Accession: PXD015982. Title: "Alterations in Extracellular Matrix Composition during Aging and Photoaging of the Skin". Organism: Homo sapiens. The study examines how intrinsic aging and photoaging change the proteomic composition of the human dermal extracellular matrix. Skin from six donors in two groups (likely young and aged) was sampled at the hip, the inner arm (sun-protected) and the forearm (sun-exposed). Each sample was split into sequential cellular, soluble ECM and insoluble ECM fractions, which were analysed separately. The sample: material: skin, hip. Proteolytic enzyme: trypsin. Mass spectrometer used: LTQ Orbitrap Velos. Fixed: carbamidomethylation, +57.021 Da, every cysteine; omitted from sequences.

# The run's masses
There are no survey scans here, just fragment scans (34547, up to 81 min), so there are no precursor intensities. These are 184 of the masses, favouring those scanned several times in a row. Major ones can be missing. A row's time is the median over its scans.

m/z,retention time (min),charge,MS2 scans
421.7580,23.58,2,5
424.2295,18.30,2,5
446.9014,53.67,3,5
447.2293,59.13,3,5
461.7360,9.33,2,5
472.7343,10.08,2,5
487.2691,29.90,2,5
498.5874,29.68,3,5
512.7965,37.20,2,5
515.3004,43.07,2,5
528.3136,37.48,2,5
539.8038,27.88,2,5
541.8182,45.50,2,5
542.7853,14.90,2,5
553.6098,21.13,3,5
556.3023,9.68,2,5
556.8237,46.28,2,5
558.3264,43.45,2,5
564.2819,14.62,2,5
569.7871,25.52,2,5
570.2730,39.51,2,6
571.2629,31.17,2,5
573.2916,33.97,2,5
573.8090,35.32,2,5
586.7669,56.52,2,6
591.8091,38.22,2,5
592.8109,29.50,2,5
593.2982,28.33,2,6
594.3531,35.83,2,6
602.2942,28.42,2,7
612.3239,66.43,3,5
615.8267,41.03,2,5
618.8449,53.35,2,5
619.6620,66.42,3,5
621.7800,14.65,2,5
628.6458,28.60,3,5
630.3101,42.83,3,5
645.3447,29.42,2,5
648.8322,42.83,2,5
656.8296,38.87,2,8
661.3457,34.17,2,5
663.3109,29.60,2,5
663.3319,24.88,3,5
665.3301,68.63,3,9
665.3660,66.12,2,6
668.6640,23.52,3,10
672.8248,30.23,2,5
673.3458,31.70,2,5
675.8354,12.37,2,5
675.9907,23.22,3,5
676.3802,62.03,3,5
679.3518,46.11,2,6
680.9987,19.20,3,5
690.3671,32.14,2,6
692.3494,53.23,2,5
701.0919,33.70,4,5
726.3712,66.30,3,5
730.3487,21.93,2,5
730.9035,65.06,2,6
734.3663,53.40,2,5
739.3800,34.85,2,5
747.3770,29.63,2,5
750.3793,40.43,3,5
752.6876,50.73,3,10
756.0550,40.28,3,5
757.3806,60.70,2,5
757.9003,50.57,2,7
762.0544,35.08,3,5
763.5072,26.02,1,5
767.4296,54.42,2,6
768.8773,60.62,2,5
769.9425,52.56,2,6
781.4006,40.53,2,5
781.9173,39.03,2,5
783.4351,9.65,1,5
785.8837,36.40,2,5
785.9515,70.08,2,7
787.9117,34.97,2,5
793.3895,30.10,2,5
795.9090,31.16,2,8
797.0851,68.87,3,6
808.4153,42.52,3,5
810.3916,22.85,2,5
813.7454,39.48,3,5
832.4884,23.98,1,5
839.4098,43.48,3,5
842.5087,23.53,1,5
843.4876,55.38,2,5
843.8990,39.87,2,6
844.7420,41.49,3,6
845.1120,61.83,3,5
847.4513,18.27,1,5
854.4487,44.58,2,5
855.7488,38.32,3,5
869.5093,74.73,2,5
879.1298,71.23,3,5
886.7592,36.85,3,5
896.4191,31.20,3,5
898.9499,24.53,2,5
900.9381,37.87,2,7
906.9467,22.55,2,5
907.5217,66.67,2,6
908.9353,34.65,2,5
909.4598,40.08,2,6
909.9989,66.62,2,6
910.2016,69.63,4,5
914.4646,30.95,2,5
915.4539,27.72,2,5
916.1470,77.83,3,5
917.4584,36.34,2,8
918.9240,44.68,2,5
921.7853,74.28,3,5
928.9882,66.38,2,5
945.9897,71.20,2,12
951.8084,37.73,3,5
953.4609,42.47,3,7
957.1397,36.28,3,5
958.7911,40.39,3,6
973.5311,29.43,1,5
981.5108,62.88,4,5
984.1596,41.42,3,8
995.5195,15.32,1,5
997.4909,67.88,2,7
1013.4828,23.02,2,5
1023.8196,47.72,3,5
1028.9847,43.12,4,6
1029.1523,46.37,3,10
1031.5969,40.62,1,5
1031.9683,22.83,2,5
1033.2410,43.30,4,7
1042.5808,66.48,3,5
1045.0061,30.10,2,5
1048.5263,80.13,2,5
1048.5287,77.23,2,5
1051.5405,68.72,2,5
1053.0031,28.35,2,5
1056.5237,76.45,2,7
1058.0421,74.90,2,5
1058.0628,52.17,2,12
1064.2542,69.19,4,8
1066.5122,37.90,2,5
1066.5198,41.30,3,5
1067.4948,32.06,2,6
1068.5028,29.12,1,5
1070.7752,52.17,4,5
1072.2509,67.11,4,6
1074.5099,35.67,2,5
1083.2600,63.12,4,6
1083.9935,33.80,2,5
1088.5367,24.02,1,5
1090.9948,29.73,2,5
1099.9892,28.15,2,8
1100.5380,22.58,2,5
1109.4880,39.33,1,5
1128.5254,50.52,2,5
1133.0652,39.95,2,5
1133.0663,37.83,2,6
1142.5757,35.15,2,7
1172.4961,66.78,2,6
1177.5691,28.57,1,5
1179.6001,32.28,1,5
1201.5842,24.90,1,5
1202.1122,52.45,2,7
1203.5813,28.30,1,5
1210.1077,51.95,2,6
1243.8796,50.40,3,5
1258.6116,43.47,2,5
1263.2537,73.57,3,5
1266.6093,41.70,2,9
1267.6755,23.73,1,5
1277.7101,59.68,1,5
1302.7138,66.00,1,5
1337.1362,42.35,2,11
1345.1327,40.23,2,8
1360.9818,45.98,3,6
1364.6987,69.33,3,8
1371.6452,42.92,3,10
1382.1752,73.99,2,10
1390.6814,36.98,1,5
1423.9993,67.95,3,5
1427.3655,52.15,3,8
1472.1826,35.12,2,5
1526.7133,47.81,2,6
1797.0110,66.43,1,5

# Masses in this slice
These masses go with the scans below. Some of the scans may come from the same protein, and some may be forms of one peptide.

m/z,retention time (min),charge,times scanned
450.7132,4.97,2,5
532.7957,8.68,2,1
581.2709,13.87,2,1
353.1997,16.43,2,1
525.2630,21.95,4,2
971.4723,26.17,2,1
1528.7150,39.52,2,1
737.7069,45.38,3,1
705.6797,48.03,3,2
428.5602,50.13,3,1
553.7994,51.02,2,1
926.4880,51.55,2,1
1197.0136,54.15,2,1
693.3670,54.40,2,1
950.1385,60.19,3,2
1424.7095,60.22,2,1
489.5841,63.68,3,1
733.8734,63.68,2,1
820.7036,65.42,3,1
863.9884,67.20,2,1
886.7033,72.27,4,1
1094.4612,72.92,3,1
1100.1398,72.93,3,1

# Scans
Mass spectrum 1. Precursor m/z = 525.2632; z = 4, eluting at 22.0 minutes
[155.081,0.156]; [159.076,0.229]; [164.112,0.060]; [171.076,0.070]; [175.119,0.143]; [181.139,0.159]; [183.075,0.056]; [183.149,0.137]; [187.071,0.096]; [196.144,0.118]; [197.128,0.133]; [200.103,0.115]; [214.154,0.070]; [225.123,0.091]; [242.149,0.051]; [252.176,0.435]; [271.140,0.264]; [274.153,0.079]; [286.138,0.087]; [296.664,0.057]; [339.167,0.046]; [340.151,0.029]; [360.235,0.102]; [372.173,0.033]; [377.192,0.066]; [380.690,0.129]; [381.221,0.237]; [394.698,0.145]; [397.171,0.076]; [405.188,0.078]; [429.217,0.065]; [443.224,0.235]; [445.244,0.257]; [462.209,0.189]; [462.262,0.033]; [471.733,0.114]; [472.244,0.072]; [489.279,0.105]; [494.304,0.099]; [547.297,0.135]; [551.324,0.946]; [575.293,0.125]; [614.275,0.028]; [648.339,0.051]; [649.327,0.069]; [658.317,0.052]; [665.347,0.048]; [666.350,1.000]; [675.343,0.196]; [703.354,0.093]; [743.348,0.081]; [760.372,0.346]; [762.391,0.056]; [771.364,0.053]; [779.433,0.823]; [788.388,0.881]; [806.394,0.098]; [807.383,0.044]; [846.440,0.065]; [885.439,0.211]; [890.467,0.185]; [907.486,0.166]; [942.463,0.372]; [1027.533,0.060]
Top hit: GEP[Oxidation]GPHGIQGPIGPP[Oxidation]GEEGKR
Probability: 30%
Protein: Collagen alpha-2(V) chain (COL5A2, P05997), if the peptide is right
Fragment annotation: 175.119 is y1, 360.235 is y3, 489.279 is y4, 675.343 is y6, 788.388 is y7, 394.698 is y7++, 885.439 is y8, 443.224 is y8++, 942.463 is y9, 471.733 is y9++, 187.071 is b2, 658.317 is y6-NH3, 771.364 is y7-NH3, 743.348 is b8-H2O, 372.173 is b8-H2O++, 159.076 is a2, 397.171 is int. EP[Oxidation]GP, 405.188 is int. P[Oxidation]GPH, 462.209 is int. P[Oxidation]GPHG, 575.293 is int. P[Oxidation]GPHGI, 614.275 is int. P[Oxidation]GEEGK

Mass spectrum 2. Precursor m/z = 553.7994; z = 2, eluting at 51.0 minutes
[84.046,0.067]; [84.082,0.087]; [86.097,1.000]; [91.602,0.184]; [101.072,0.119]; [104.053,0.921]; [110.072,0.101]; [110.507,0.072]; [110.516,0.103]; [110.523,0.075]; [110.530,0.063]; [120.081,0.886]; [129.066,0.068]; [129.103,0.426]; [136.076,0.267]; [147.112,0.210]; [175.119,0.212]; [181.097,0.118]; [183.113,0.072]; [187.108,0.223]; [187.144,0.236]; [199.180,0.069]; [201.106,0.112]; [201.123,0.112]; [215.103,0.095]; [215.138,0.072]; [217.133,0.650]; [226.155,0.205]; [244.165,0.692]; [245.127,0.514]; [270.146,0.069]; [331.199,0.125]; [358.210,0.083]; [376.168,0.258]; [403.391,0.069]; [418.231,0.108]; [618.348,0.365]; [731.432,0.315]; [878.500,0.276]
Top hit: MPFLSISSPK
Probability: 99%
Protein: Neuroblast differentiation-associated protein AHNAK (AHNAK, Q09666)
Fragment annotation: 147.112 is y1, 244.165 is y2, 331.199 is y3, 418.231 is y4, 618.348 is y6, 731.432 is y7, 878.500 is y8, 376.168 is b3, 129.103 is y1-H2O, 226.155 is y2-H2O, 201.106 is a2, 183.113 is int. LS-H2O, 201.123 is int. LS, 217.133 is int. PF-CO, 245.127 is int. PF, 84.082 is imm(K-NH3), 86.097 is imm(L/I), 104.053 is imm(M), 120.081 is imm(F)

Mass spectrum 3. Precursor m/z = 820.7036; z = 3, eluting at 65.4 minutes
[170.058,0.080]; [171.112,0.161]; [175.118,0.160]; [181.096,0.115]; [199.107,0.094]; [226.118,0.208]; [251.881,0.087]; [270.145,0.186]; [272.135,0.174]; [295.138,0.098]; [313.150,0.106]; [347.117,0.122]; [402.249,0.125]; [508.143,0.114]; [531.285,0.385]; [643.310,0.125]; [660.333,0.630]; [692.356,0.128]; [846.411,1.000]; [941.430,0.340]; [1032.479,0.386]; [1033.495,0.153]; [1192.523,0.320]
Top hit: MPTPQSLGEPTECWWEEINR
Probability: 90%
Protein: Dermatopontin (DPT, Q07507)
Fragment annotation: 175.118 is y1, 402.249 is y3, 531.285 is y4, 660.333 is y5, 846.411 is y6, 1032.479 is y7, 1192.523 is y8, 941.430 is b9, 272.135 is y2-NH3, 643.310 is y5-NH3, 171.112 is int. LG, 181.096 is int. PT-H2O, 199.107 is int. PT, 226.118 is int. PQ, 295.138 is int. PQS-H2O, 313.150 is int. PQS, 347.117 is int. CW

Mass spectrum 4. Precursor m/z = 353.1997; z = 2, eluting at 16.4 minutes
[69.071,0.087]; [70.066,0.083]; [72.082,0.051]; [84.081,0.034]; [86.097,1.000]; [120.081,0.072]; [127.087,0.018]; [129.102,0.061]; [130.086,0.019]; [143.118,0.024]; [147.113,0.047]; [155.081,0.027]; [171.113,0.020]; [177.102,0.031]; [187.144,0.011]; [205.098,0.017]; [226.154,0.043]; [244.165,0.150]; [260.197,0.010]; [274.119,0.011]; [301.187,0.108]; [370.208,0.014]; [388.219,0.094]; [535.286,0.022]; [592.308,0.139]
Top hit: IGFSGPK
Probability: 99%
Protein: Neuroblast differentiation-associated protein AHNAK (AHNAK, Q09666)
Fragment annotation: 147.113 is y1, 244.165 is y2, 301.187 is y3, 388.219 is y4, 535.286 is y5, 592.308 is y6, 171.113 is b2, 129.102 is y1-H2O, 130.086 is y1-NH3, 226.154 is y2-H2O, 370.208 is y4-H2O, 143.118 is a2, 127.087 is int. GP-CO, 155.081 is int. GP, 177.102 is int. GF-CO, 205.098 is int. GF, 70.066 is imm(P), 84.081 is imm(K-NH3), 86.097 is imm(L/I), 120.081 is imm(F)

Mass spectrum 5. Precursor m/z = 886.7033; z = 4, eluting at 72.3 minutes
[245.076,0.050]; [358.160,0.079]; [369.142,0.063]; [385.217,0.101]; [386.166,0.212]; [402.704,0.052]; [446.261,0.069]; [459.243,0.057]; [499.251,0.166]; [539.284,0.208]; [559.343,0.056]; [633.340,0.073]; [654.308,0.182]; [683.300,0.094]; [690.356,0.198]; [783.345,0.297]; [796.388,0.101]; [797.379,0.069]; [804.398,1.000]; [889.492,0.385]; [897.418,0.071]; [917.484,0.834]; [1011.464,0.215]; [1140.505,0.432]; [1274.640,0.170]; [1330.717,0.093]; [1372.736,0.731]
Top hit: unidentified

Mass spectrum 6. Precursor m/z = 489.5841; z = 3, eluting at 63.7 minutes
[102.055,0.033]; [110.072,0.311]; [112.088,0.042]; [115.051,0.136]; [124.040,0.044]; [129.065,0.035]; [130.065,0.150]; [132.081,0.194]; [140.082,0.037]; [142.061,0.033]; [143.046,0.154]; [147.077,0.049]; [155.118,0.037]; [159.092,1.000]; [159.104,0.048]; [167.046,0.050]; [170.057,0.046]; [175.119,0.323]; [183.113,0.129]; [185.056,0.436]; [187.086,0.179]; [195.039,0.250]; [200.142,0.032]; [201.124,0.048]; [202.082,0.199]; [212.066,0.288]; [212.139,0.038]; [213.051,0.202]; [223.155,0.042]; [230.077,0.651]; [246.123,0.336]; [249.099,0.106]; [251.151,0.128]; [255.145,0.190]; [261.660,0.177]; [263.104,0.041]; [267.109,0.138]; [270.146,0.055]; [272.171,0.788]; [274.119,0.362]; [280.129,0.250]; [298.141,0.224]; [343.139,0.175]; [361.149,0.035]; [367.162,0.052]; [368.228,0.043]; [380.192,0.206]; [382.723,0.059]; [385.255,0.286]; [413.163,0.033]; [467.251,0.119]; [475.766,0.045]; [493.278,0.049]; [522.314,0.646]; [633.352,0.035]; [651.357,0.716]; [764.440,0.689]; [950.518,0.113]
Top hit: DNLSSWLEHLPR
Probability: 99%
Protein: Envoplakin (EVPL, Q92817)
Fragment annotation: 175.119 is y1, 272.171 is y2, 385.255 is y3, 522.314 is y4, 261.660 is y4++, 651.357 is y5, 764.440 is y6, 382.723 is y6++, 950.518 is y7, 475.766 is y7++, 230.077 is b2, 255.145 is y2-NH3, 368.228 is y3-NH3, 633.352 is y5-H2O, 467.251 is y7-NH3++, 212.066 is b2-H2O, 213.051 is b2-NH3, 413.163 is b4-NH3, 202.082 is a2, 183.113 is int. LS-H2O, 201.124 is int. LS, 223.155 is int. HL-CO, 246.123 is int. SW-CO, 249.099 is int. EH-H2O, 251.151 is int. HL, 267.109 is int. EH, 274.119 is int. SW, 343.139 is int. SSW-H2O, 361.149 is int. SSW, 380.192 is int. LEH, 493.278 is int. LEHL, 102.055 is imm(E), 110.072 is imm(H), 112.088 is imm(R-NH3), 159.092 is imm(W)

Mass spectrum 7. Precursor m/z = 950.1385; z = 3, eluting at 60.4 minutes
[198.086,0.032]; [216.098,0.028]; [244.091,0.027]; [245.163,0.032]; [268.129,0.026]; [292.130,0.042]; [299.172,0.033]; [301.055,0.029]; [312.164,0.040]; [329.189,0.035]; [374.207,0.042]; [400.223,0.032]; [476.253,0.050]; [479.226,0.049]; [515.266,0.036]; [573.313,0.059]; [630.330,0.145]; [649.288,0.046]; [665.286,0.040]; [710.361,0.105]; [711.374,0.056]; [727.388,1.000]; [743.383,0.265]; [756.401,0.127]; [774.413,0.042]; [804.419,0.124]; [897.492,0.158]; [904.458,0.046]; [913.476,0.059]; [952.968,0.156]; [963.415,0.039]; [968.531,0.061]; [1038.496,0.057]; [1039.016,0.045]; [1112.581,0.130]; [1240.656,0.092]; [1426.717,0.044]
Top hit: GFTGLQGLP[Oxidation]GPP[Oxidation]GPNGEQGSAGIPGPFGPR
Probability: 35%
Protein: Collagen alpha-2(V) chain (COL5A2, P05997), if the peptide is right
Fragment annotation: 329.189 is y3, 573.313 is y5, 630.330 is y6, 727.388 is y7, 897.492 is y9, 968.531 is y10, 1112.581 is y12, 1240.656 is y13, 1426.717 is y15, 952.968 is y20++, 476.253 is b5, 774.413 is b8, 312.164 is y3-NH3, 710.361 is y7-NH3, 756.401 is b8-H2O, 198.086 is int. GSA-H2O, 216.098 is int. GSA, 268.129 is int. P[Oxidation]GP, 299.172 is int. GLQ, 479.226 is int. PP[Oxidation]GPN

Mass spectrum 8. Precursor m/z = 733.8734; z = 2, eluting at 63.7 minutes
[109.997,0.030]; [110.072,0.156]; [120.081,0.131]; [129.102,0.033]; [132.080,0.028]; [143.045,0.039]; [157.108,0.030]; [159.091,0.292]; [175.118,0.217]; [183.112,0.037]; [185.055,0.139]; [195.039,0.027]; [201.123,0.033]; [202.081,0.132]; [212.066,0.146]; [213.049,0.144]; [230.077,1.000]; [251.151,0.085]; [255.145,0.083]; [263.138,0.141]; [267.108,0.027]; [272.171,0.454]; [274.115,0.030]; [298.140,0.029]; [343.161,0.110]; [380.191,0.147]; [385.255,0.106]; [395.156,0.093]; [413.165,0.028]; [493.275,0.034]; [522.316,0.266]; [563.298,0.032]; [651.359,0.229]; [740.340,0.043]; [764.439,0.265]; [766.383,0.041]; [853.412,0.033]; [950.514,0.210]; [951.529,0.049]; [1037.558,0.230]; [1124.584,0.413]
Same neutral mass as scan 6, in a different charge state and at about the same time. Shared peaks include scan 6's b2, y1, y2, y3, y4, y5, y6 and y7.
Top hit: DNLSSWLEHLPR
Probability: 99%
Protein: Envoplakin (EVPL, Q92817)
Fragment annotation: 175.118 is y1, 272.171 is y2, 385.255 is y3, 522.316 is y4, 651.359 is y5, 764.439 is y6, 950.514 is y7, 1037.558 is y8, 1124.584 is y9, 230.077 is b2, 343.161 is b3, 157.108 is y1-H2O, 255.145 is y2-NH3, 212.066 is b2-H2O, 213.049 is b2-NH3, 413.165 is b4-NH3, 202.081 is a2, 183.112 is int. LS-H2O, 201.123 is int. LS, 251.151 is int. HL, 267.108 is int. EH, 380.191 is int. LEH, 493.275 is int. LEHL, 110.072 is imm(H), 159.091 is imm(W)

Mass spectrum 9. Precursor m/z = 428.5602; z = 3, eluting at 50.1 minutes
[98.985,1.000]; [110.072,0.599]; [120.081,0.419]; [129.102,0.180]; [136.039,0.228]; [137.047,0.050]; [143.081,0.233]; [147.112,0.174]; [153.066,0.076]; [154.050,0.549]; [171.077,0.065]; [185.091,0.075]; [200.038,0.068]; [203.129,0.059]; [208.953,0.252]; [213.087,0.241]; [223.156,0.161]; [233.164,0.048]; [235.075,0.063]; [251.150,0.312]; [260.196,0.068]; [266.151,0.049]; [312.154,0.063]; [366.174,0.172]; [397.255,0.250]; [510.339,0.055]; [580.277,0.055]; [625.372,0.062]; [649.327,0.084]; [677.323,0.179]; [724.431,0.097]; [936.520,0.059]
Top hit: ISM[Oxidation]PDVDLHLK
Probability: 99%
Protein: Neuroblast differentiation-associated protein AHNAK (AHNAK, Q09666)
Fragment annotation: 147.112 is y1, 260.196 is y2, 397.255 is y3, 510.339 is y4, 724.431 is y6, 936.520 is y8, 129.102 is y1-H2O, 312.154 is int. PDV, 366.174 is int. DLH, 677.323 is int. PDVDLH, 110.072 is imm(H)

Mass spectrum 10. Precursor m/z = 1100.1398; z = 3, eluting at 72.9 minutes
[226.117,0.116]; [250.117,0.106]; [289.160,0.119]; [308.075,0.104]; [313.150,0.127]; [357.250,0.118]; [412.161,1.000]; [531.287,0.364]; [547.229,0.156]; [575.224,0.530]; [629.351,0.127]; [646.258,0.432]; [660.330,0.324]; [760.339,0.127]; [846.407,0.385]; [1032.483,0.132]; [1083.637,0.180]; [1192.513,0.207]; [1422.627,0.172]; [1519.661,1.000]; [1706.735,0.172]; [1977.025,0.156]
Relative to scan 3, the neutral mass is about 838.31 Da heavier. Shared peaks include that scan's y4, y5, y6, y7 and y8.
Top hit: QWNYACM[Oxidation]PTPQSLGEPTECWWEEINR
Probability: 90%
Protein: Dermatopontin (DPT, Q07507)
Fragment annotation: 289.160 is y2, 531.287 is y4, 660.330 is y5, 846.407 is y6, 1032.483 is y7, 1192.513 is y8, 1422.627 is y10, 1519.661 is y11, 760.339 is y11++, 412.161 is b3-NH3, 575.224 is b4-NH3, 646.258 is b5-NH3, 226.117 is int. PQ, 308.075 is int. CM[Oxidation], 313.150 is int. PQS

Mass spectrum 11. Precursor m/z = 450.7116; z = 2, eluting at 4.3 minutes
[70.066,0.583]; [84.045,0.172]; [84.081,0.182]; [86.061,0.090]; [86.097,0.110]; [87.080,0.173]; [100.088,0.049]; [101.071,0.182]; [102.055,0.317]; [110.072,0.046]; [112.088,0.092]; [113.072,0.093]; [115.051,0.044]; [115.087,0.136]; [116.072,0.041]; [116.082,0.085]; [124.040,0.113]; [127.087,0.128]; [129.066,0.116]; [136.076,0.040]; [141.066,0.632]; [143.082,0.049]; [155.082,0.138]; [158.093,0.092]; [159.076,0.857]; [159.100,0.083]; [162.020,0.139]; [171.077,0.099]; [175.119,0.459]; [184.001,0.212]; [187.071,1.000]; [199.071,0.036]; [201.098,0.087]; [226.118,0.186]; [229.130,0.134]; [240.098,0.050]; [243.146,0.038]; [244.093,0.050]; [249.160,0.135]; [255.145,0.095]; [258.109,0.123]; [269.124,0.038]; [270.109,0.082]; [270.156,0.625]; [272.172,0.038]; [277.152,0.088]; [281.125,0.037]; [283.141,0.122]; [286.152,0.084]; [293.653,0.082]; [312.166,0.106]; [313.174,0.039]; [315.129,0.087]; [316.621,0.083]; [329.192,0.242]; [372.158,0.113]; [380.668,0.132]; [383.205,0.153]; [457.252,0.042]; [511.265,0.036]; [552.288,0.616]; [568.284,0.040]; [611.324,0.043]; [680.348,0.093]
Top hit: QEDAQGPR
Probability: 98%
Protein: Caskin-1 (CASKIN1, Q8WXD9)
Fragment annotation: 175.119 is y1, 272.172 is y2, 329.192 is y3, 457.252 is y4, 229.130 is y4++, 258.109 is b2, 158.093 is y1-NH3, 255.145 is y2-NH3, 312.166 is y3-NH3, 511.265 is y5-NH3, 240.098 is b2-H2O, 101.071 is a1, 283.141 is int. QGP, 315.129 is int. DAQ, 70.066 is imm(P), 84.045 is imm(E-H2O), 102.055 is imm(E), 112.088 is imm(R-NH3)

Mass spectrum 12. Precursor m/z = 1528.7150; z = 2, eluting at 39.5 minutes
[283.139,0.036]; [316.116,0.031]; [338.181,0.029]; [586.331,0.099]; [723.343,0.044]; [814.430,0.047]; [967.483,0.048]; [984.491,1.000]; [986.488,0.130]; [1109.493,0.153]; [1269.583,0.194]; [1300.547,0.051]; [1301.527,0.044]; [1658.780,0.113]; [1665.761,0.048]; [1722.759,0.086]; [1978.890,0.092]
Top hit: GPQGLQGQQGGAGPTGPP[Oxidation]GEP[Oxidation]GDP[Oxidation]GPMGPIGSR
Probability: 35%
Protein: Collagen alpha-2(V) chain (COL5A2, P05997), if the peptide is right
Fragment annotation: 586.331 is y6, 814.430 is y8, 984.491 is y10, 1269.583 is y13, 1665.761 is y17, 1722.759 is y18, 283.139 is b3, 1658.780 is b19

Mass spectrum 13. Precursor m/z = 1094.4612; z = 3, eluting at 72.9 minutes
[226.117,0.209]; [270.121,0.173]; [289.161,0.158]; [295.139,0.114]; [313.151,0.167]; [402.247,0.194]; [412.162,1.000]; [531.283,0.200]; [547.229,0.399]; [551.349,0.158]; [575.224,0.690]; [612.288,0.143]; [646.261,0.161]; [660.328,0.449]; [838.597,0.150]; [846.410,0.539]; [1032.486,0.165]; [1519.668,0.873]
Relative to scan 10, this peptide measures about 17.04 Da lighter. The peaks in common include that scan's y2, y4, y5, y6, y7 and y11.
Top hit: [Gln->pyro-Glu]-QWNYACM[Oxidation]PTPQSLGEPTECWWEEINR
Probability: 90%
Protein: Dermatopontin (DPT, Q07507)
Fragment annotation: 289.161 is y2, 402.247 is y3, 531.283 is y4, 660.328 is y5, 846.410 is y6, 1032.486 is y7, 1519.668 is y11, 412.162 is b3, 575.224 is b4, 646.261 is b5, 270.121 is a2, 547.229 is a4, 226.117 is int. PQ, 295.139 is int. PQS-H2O, 313.151 is int. PQS

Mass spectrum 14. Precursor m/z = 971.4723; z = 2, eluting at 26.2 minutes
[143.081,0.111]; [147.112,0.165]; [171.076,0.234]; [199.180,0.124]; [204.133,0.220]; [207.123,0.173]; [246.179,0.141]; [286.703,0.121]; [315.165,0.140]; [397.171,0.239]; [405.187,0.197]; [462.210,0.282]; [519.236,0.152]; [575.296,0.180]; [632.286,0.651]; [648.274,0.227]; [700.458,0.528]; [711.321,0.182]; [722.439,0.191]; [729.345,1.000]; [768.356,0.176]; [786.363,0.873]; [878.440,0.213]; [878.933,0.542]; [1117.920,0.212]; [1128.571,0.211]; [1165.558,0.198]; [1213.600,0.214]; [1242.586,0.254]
Top hit: GEP[Oxidation]GPHGIQGPIGPP[Oxidation]GEEGK
Probability: 35%
Protein: Collagen alpha-2(V) chain (COL5A2, P05997), if the peptide is right
Fragment annotation: 147.112 is y1, 204.133 is y2, 519.236 is y5, 632.286 is y6, 729.345 is y7, 786.363 is y8, 878.440 is y18++, 648.274 is b7, 1213.600 is b13, 315.165 is y3-H2O, 711.321 is y7-H2O, 768.356 is y8-H2O, 143.081 is int. P[Oxidation]G-CO, 171.076 is int. P[Oxidation]G, 397.171 is int. EP[Oxidation]GP, 405.187 is int. P[Oxidation]GPH, 462.210 is int. P[Oxidation]GPHG, 575.296 is int. P[Oxidation]GPHGI

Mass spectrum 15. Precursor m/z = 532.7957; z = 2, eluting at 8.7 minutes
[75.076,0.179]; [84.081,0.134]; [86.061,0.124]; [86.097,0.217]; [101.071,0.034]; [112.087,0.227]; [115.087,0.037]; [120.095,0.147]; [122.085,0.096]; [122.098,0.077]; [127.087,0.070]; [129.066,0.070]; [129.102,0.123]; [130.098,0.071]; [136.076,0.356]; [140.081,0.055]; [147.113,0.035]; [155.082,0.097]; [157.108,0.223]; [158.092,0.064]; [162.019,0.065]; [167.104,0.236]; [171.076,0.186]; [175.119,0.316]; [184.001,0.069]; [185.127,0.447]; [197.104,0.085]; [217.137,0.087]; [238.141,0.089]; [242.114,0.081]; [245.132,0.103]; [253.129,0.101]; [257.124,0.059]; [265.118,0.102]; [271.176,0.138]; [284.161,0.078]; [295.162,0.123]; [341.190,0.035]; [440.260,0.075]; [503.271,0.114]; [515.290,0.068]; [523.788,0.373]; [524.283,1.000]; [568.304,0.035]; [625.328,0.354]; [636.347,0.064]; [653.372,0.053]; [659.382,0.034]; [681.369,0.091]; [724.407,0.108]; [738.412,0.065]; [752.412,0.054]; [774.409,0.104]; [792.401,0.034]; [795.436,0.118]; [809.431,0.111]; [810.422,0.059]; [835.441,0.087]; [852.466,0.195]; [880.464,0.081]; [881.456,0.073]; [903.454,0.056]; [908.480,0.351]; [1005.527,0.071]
Top hit: RGP[Oxidation]LTFTTR
Probability: 75%
Protein: Myosin-14 (MYH14, Q7Z406), if the peptide is right
Fragment annotation: 175.119 is y1, 524.283 is y4, 625.328 is y5, 738.412 is y6, 908.480 is y8, 440.260 is b4, 157.108 is y1-H2O, 158.092 is y1-NH3, 197.104 is b2-NH3, 523.788 is parent-H2O++, 284.161 is int. GP[Oxidation]L, 86.097 is imm(L/I), 112.087 is imm(R-NH3)

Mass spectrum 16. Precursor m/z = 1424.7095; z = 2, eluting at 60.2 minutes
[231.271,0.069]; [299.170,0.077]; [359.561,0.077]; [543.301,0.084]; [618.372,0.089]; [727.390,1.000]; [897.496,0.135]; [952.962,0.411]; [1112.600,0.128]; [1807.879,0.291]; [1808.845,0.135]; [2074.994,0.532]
Top hit: GFTGLQGLP[Oxidation]GPP[Oxidation]GPNGEQGSAGIPGPFGPR
Probability: 35%
Protein: Collagen alpha-2(V) chain (COL5A2, P05997), if the peptide is right
Fragment annotation: 727.390 is y7, 897.496 is y9, 1112.600 is y12, 1807.879 is y19, 952.962 is y20++, 2074.994 is y22, 299.170 is int. GLQ

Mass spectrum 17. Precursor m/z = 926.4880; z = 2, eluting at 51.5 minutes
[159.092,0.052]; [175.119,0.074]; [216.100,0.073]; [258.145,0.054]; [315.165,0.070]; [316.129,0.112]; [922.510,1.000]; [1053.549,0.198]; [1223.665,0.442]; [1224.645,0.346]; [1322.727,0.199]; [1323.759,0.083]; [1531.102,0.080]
Top hit: SGLGSQVGLMPGSVGPVGPR
Probability: 90%
Protein: Collagen alpha-2(V) chain (COL5A2, P05997)
Fragment annotation: 175.119 is y1, 922.510 is y10, 1053.549 is y11, 1223.665 is y13, 1322.727 is y14, 258.145 is b3, 315.165 is b4, 216.100 is int. SQ

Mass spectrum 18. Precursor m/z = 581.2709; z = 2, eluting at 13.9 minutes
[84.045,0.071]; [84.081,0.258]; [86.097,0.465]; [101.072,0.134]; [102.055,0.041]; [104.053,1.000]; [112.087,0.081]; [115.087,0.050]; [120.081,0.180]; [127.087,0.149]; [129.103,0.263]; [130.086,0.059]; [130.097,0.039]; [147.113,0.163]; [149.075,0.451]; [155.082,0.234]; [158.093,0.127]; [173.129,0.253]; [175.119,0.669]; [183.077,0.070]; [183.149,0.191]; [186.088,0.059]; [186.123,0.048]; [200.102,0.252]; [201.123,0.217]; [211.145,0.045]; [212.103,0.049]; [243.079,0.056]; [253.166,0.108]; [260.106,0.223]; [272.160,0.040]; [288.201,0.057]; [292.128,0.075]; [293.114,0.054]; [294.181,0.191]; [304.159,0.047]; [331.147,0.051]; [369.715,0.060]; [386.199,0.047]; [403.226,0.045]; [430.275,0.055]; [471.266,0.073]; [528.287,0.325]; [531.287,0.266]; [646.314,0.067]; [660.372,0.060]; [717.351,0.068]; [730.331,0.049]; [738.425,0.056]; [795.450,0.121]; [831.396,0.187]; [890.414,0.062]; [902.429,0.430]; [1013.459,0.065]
Top hit: MQANADQVER
Probability: 99%
Protein: Envoplakin (EVPL, Q92817)
Fragment annotation: 175.119 is y1, 304.159 is y2, 403.226 is y3, 531.287 is y4, 646.314 is y5, 717.351 is y6, 831.396 is y7, 902.429 is y8, 260.106 is b2, 331.147 is b3, 158.093 is y1-NH3, 386.199 is y3-NH3, 1013.459 is y9-NH3, 243.079 is b2-NH3, 84.045 is imm(E-H2O), 101.072 is imm(Q), 102.055 is imm(E), 104.053 is imm(M), 112.087 is imm(R-NH3)

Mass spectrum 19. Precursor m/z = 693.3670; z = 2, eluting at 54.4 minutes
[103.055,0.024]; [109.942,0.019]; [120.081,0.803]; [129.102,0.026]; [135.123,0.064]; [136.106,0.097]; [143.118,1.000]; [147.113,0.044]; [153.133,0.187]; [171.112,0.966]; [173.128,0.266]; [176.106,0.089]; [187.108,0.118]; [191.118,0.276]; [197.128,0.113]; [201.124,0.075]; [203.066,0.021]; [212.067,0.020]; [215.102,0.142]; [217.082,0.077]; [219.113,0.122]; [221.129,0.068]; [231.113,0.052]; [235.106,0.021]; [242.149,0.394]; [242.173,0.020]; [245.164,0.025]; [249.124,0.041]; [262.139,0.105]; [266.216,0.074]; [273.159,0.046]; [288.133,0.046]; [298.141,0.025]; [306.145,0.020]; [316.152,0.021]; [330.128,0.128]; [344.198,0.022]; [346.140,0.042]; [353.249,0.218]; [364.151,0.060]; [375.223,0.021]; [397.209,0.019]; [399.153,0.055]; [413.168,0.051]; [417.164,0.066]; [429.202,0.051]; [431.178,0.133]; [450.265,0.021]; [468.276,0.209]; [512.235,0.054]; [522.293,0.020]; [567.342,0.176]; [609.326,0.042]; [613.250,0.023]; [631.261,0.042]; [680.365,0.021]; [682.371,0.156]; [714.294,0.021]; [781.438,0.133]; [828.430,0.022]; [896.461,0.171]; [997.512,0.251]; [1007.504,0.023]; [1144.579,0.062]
Top hit: GLAFTDVDVDSIK[Label:13C(6)]
Probability: 99%
Protein: Fibronectin (FN1, P02751)
Fragment annotation: 153.133 is y1, 266.216 is y2, 353.249 is y3, 468.276 is y4, 567.342 is y5, 682.371 is y6, 781.438 is y7, 896.461 is y8, 997.512 is y9, 1144.579 is y10, 171.112 is b2, 242.149 is b3, 135.123 is y1-H2O, 136.106 is y1-NH3, 450.265 is y4-H2O, 143.118 is a2, 173.128 is int. SI-CO, 187.108 is int. DV-CO, 191.118 is int. AF-CO, 201.124 is int. SI, 203.066 is int. DS, 215.102 is int. DV, 217.082 is int. TD, 219.113 is int. AF, 221.129 is int. FT-CO, 231.113 is int. FT-H2O, 249.124 is int. FT, 298.141 is int. TDV-H2O, 316.152 is int. TDV, 330.128 is int. DVD, 346.140 is int. FTD-H2O, 364.151 is int. FTD, 431.178 is int. TDVD, 120.081 is imm(F)

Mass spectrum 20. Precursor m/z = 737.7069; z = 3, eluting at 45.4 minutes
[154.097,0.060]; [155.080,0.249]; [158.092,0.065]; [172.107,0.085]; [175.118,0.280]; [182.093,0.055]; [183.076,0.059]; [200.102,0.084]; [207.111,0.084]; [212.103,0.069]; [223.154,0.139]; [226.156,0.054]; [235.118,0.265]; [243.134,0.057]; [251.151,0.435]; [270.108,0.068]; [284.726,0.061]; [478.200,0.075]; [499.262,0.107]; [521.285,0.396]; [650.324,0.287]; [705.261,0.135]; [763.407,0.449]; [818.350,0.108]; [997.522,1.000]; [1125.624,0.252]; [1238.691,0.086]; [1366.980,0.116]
Top hit: QASFCELHLKPHLEGAAFR
Probability: 90%
Protein: Tripartite motif-containing protein 29 (TRIM29, Q14134)
Fragment annotation: 175.118 is y1, 521.285 is y5, 650.324 is y6, 763.407 is y7, 997.522 is y9, 499.262 is y9++, 1125.624 is y10, 1238.691 is y11, 200.102 is b2, 158.092 is y1-NH3, 182.093 is b2-H2O, 183.076 is b2-NH3, 270.108 is b3-NH3, 705.261 is b6-H2O, 818.350 is b7-H2O, 172.107 is a2, 223.154 is int. LH-CO, 226.156 is int. KP, 235.118 is int. PH, 243.134 is int. EL, 251.151 is int. LH

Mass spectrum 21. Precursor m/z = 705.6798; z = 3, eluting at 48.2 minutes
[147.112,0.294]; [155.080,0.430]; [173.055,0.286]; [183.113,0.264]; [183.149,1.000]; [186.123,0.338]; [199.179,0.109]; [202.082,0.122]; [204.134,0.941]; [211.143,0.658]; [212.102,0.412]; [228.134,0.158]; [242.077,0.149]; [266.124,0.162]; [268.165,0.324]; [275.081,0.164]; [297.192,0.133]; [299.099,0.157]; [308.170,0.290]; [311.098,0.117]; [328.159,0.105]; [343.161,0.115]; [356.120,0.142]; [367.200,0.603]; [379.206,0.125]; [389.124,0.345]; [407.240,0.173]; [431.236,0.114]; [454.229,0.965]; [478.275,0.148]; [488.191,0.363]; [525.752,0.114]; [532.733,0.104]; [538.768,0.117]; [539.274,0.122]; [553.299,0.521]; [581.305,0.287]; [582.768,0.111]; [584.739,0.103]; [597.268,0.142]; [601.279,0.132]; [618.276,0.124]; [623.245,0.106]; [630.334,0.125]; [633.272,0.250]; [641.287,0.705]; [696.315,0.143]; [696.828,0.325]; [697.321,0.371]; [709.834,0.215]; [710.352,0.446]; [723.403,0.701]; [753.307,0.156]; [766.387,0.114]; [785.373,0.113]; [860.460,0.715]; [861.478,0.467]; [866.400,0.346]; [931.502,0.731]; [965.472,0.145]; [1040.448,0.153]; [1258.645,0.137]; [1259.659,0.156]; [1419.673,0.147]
Top hit: GDSGGPLLCNNVAHGIVSYGK
Probability: 99%
Protein: Cathepsin G (CTSG, P08311)
Fragment annotation: 147.112 is y1, 204.134 is y2, 367.200 is y3, 454.229 is y4, 553.299 is y5, 723.403 is y7, 860.460 is y8, 931.502 is y9, 1258.645 is y12, 709.834 is y13++, 766.387 is y14++, 173.055 is b2, 696.828 is b14++, 186.123 is y2-H2O, 242.077 is b3-H2O, 299.099 is b4-H2O, 356.120 is b5-H2O, 866.400 is b18-NH3++, 155.080 is int. GP, 183.149 is int. PL-CO, 202.082 is int. SGG, 211.143 is int. PL, 212.102 is int. GGP, 266.124 is int. AHG, 268.165 is int. GPL, 275.081 is int. CN, 308.170 is int. VAH, 328.159 is int. NNV, 379.206 is int. AHGI, 389.124 is int. CNN, 407.240 is int. HGIV, 488.191 is int. CNNV, 1259.659 is y12 isotope

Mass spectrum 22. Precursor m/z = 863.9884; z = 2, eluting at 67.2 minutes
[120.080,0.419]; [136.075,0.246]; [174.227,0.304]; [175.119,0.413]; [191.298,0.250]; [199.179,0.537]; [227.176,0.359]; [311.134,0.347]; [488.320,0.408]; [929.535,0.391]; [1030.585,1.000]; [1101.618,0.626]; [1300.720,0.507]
Top hit: LLEAQAATGGIVDLLSR
Probability: 90%
Protein: Envoplakin (EVPL, Q92817)
Fragment annotation: 175.119 is y1, 488.320 is y4, 929.535 is y9, 1030.585 is y10, 1101.618 is y11, 1300.720 is y13, 227.176 is b2, 199.179 is a2

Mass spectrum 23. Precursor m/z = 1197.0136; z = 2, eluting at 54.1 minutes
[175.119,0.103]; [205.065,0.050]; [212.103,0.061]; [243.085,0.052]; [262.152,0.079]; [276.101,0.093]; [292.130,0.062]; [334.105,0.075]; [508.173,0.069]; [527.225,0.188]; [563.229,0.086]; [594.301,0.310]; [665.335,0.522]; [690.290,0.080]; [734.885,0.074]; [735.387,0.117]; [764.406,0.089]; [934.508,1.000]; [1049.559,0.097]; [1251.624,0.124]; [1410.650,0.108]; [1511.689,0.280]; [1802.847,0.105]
Top hit: AGM[Oxidation]EWYQTCSNN[Deamidated]GLVAGFQSR
Probability: 98%
Protein: Dermatopontin (DPT, Q07507)
Fragment annotation: 175.119 is y1, 262.152 is y2, 594.301 is y5, 665.335 is y6, 764.406 is y7, 934.508 is y9, 1410.650 is y13, 1511.689 is y14, 276.101 is b3, 212.103 is b3-CH4SO, 527.225 is b5-CH4SO, 690.290 is b6-CH4SO, 205.065 is int. GM[Oxidation], 292.130 is int. YQ, 334.105 is int. GM[Oxidation]E

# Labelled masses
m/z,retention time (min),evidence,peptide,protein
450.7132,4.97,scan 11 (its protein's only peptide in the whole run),QEDAQGPR,CASKIN1 (rests on one peptide)
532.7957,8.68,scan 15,RGP[Oxidation]LTFTTR (uncertain),"MYH14, if the peptide is right"
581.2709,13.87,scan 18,MQANADQVER,EVPL
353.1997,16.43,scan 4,IGFSGPK,AHNAK
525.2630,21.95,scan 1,GEP[Oxidation]GPHGIQGPIGPP[Oxidation]GEEGKR (only a guess),"COL5A2, if the peptide is right"
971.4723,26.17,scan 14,GEP[Oxidation]GPHGIQGPIGPP[Oxidation]GEEGK (only a guess),"COL5A2, if the peptide is right"
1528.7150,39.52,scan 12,GPQGLQGQQGGAGPTGPP[Oxidation]GEP[Oxidation]GDP[Oxidation]GPMGPIGSR (only a guess),"COL5A2, if the peptide is right"
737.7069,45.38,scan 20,QASFCELHLKPHLEGAAFR,TRIM29
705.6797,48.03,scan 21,GDSGGPLLCNNVAHGIVSYGK,CTSG
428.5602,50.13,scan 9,ISM[Oxidation]PDVDLHLK,AHNAK
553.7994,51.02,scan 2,MPFLSISSPK,AHNAK
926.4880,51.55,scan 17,SGLGSQVGLMPGSVGPVGPR,COL5A2
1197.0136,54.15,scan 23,AGM[Oxidation]EWYQTCSNN[Deamidated]GLVAGFQSR,DPT
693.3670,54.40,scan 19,GLAFTDVDVDSIK[Label:13C(6)],FN1
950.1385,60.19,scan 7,GFTGLQGLP[Oxidation]GPP[Oxidation]GPNGEQGSAGIPGPFGPR (only a guess),"COL5A2, if the peptide is right"
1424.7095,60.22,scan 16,GFTGLQGLP[Oxidation]GPP[Oxidation]GPNGEQGSAGIPGPFGPR (only a guess),"COL5A2, if the peptide is right"
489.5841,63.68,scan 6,DNLSSWLEHLPR,EVPL
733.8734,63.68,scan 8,DNLSSWLEHLPR,EVPL
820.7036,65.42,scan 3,MPTPQSLGEPTECWWEEINR,DPT
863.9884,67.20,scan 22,LLEAQAATGGIVDLLSR,EVPL
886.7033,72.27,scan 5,unlabelled,-
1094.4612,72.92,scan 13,[Gln->pyro-Glu]-QWNYACM[Oxidation]PTPQSLGEPTECWWEEINR,DPT
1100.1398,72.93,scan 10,QWNYACM[Oxidation]PTPQSLGEPTECWWEEINR,DPT

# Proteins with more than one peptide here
- Scans 2, 4 and 9: 3 peptides of Neuroblast differentiation-associated protein AHNAK (AHNAK, Q09666). These scans cover residues 818-828, 3405-3414 and 4930-4936 of its 5890 residues.
- Scans 3, 10, 13 and 23: 3 peptides of Dermatopontin (DPT, Q07507). These scans cover residues 72-118 of its 201 residues.
- Scans 6, 8, 18 and 22: 3 peptides of Envoplakin (EVPL, Q92817). These scans cover residues 46-55, 760-771 and 1858-1874 of its 2033 residues.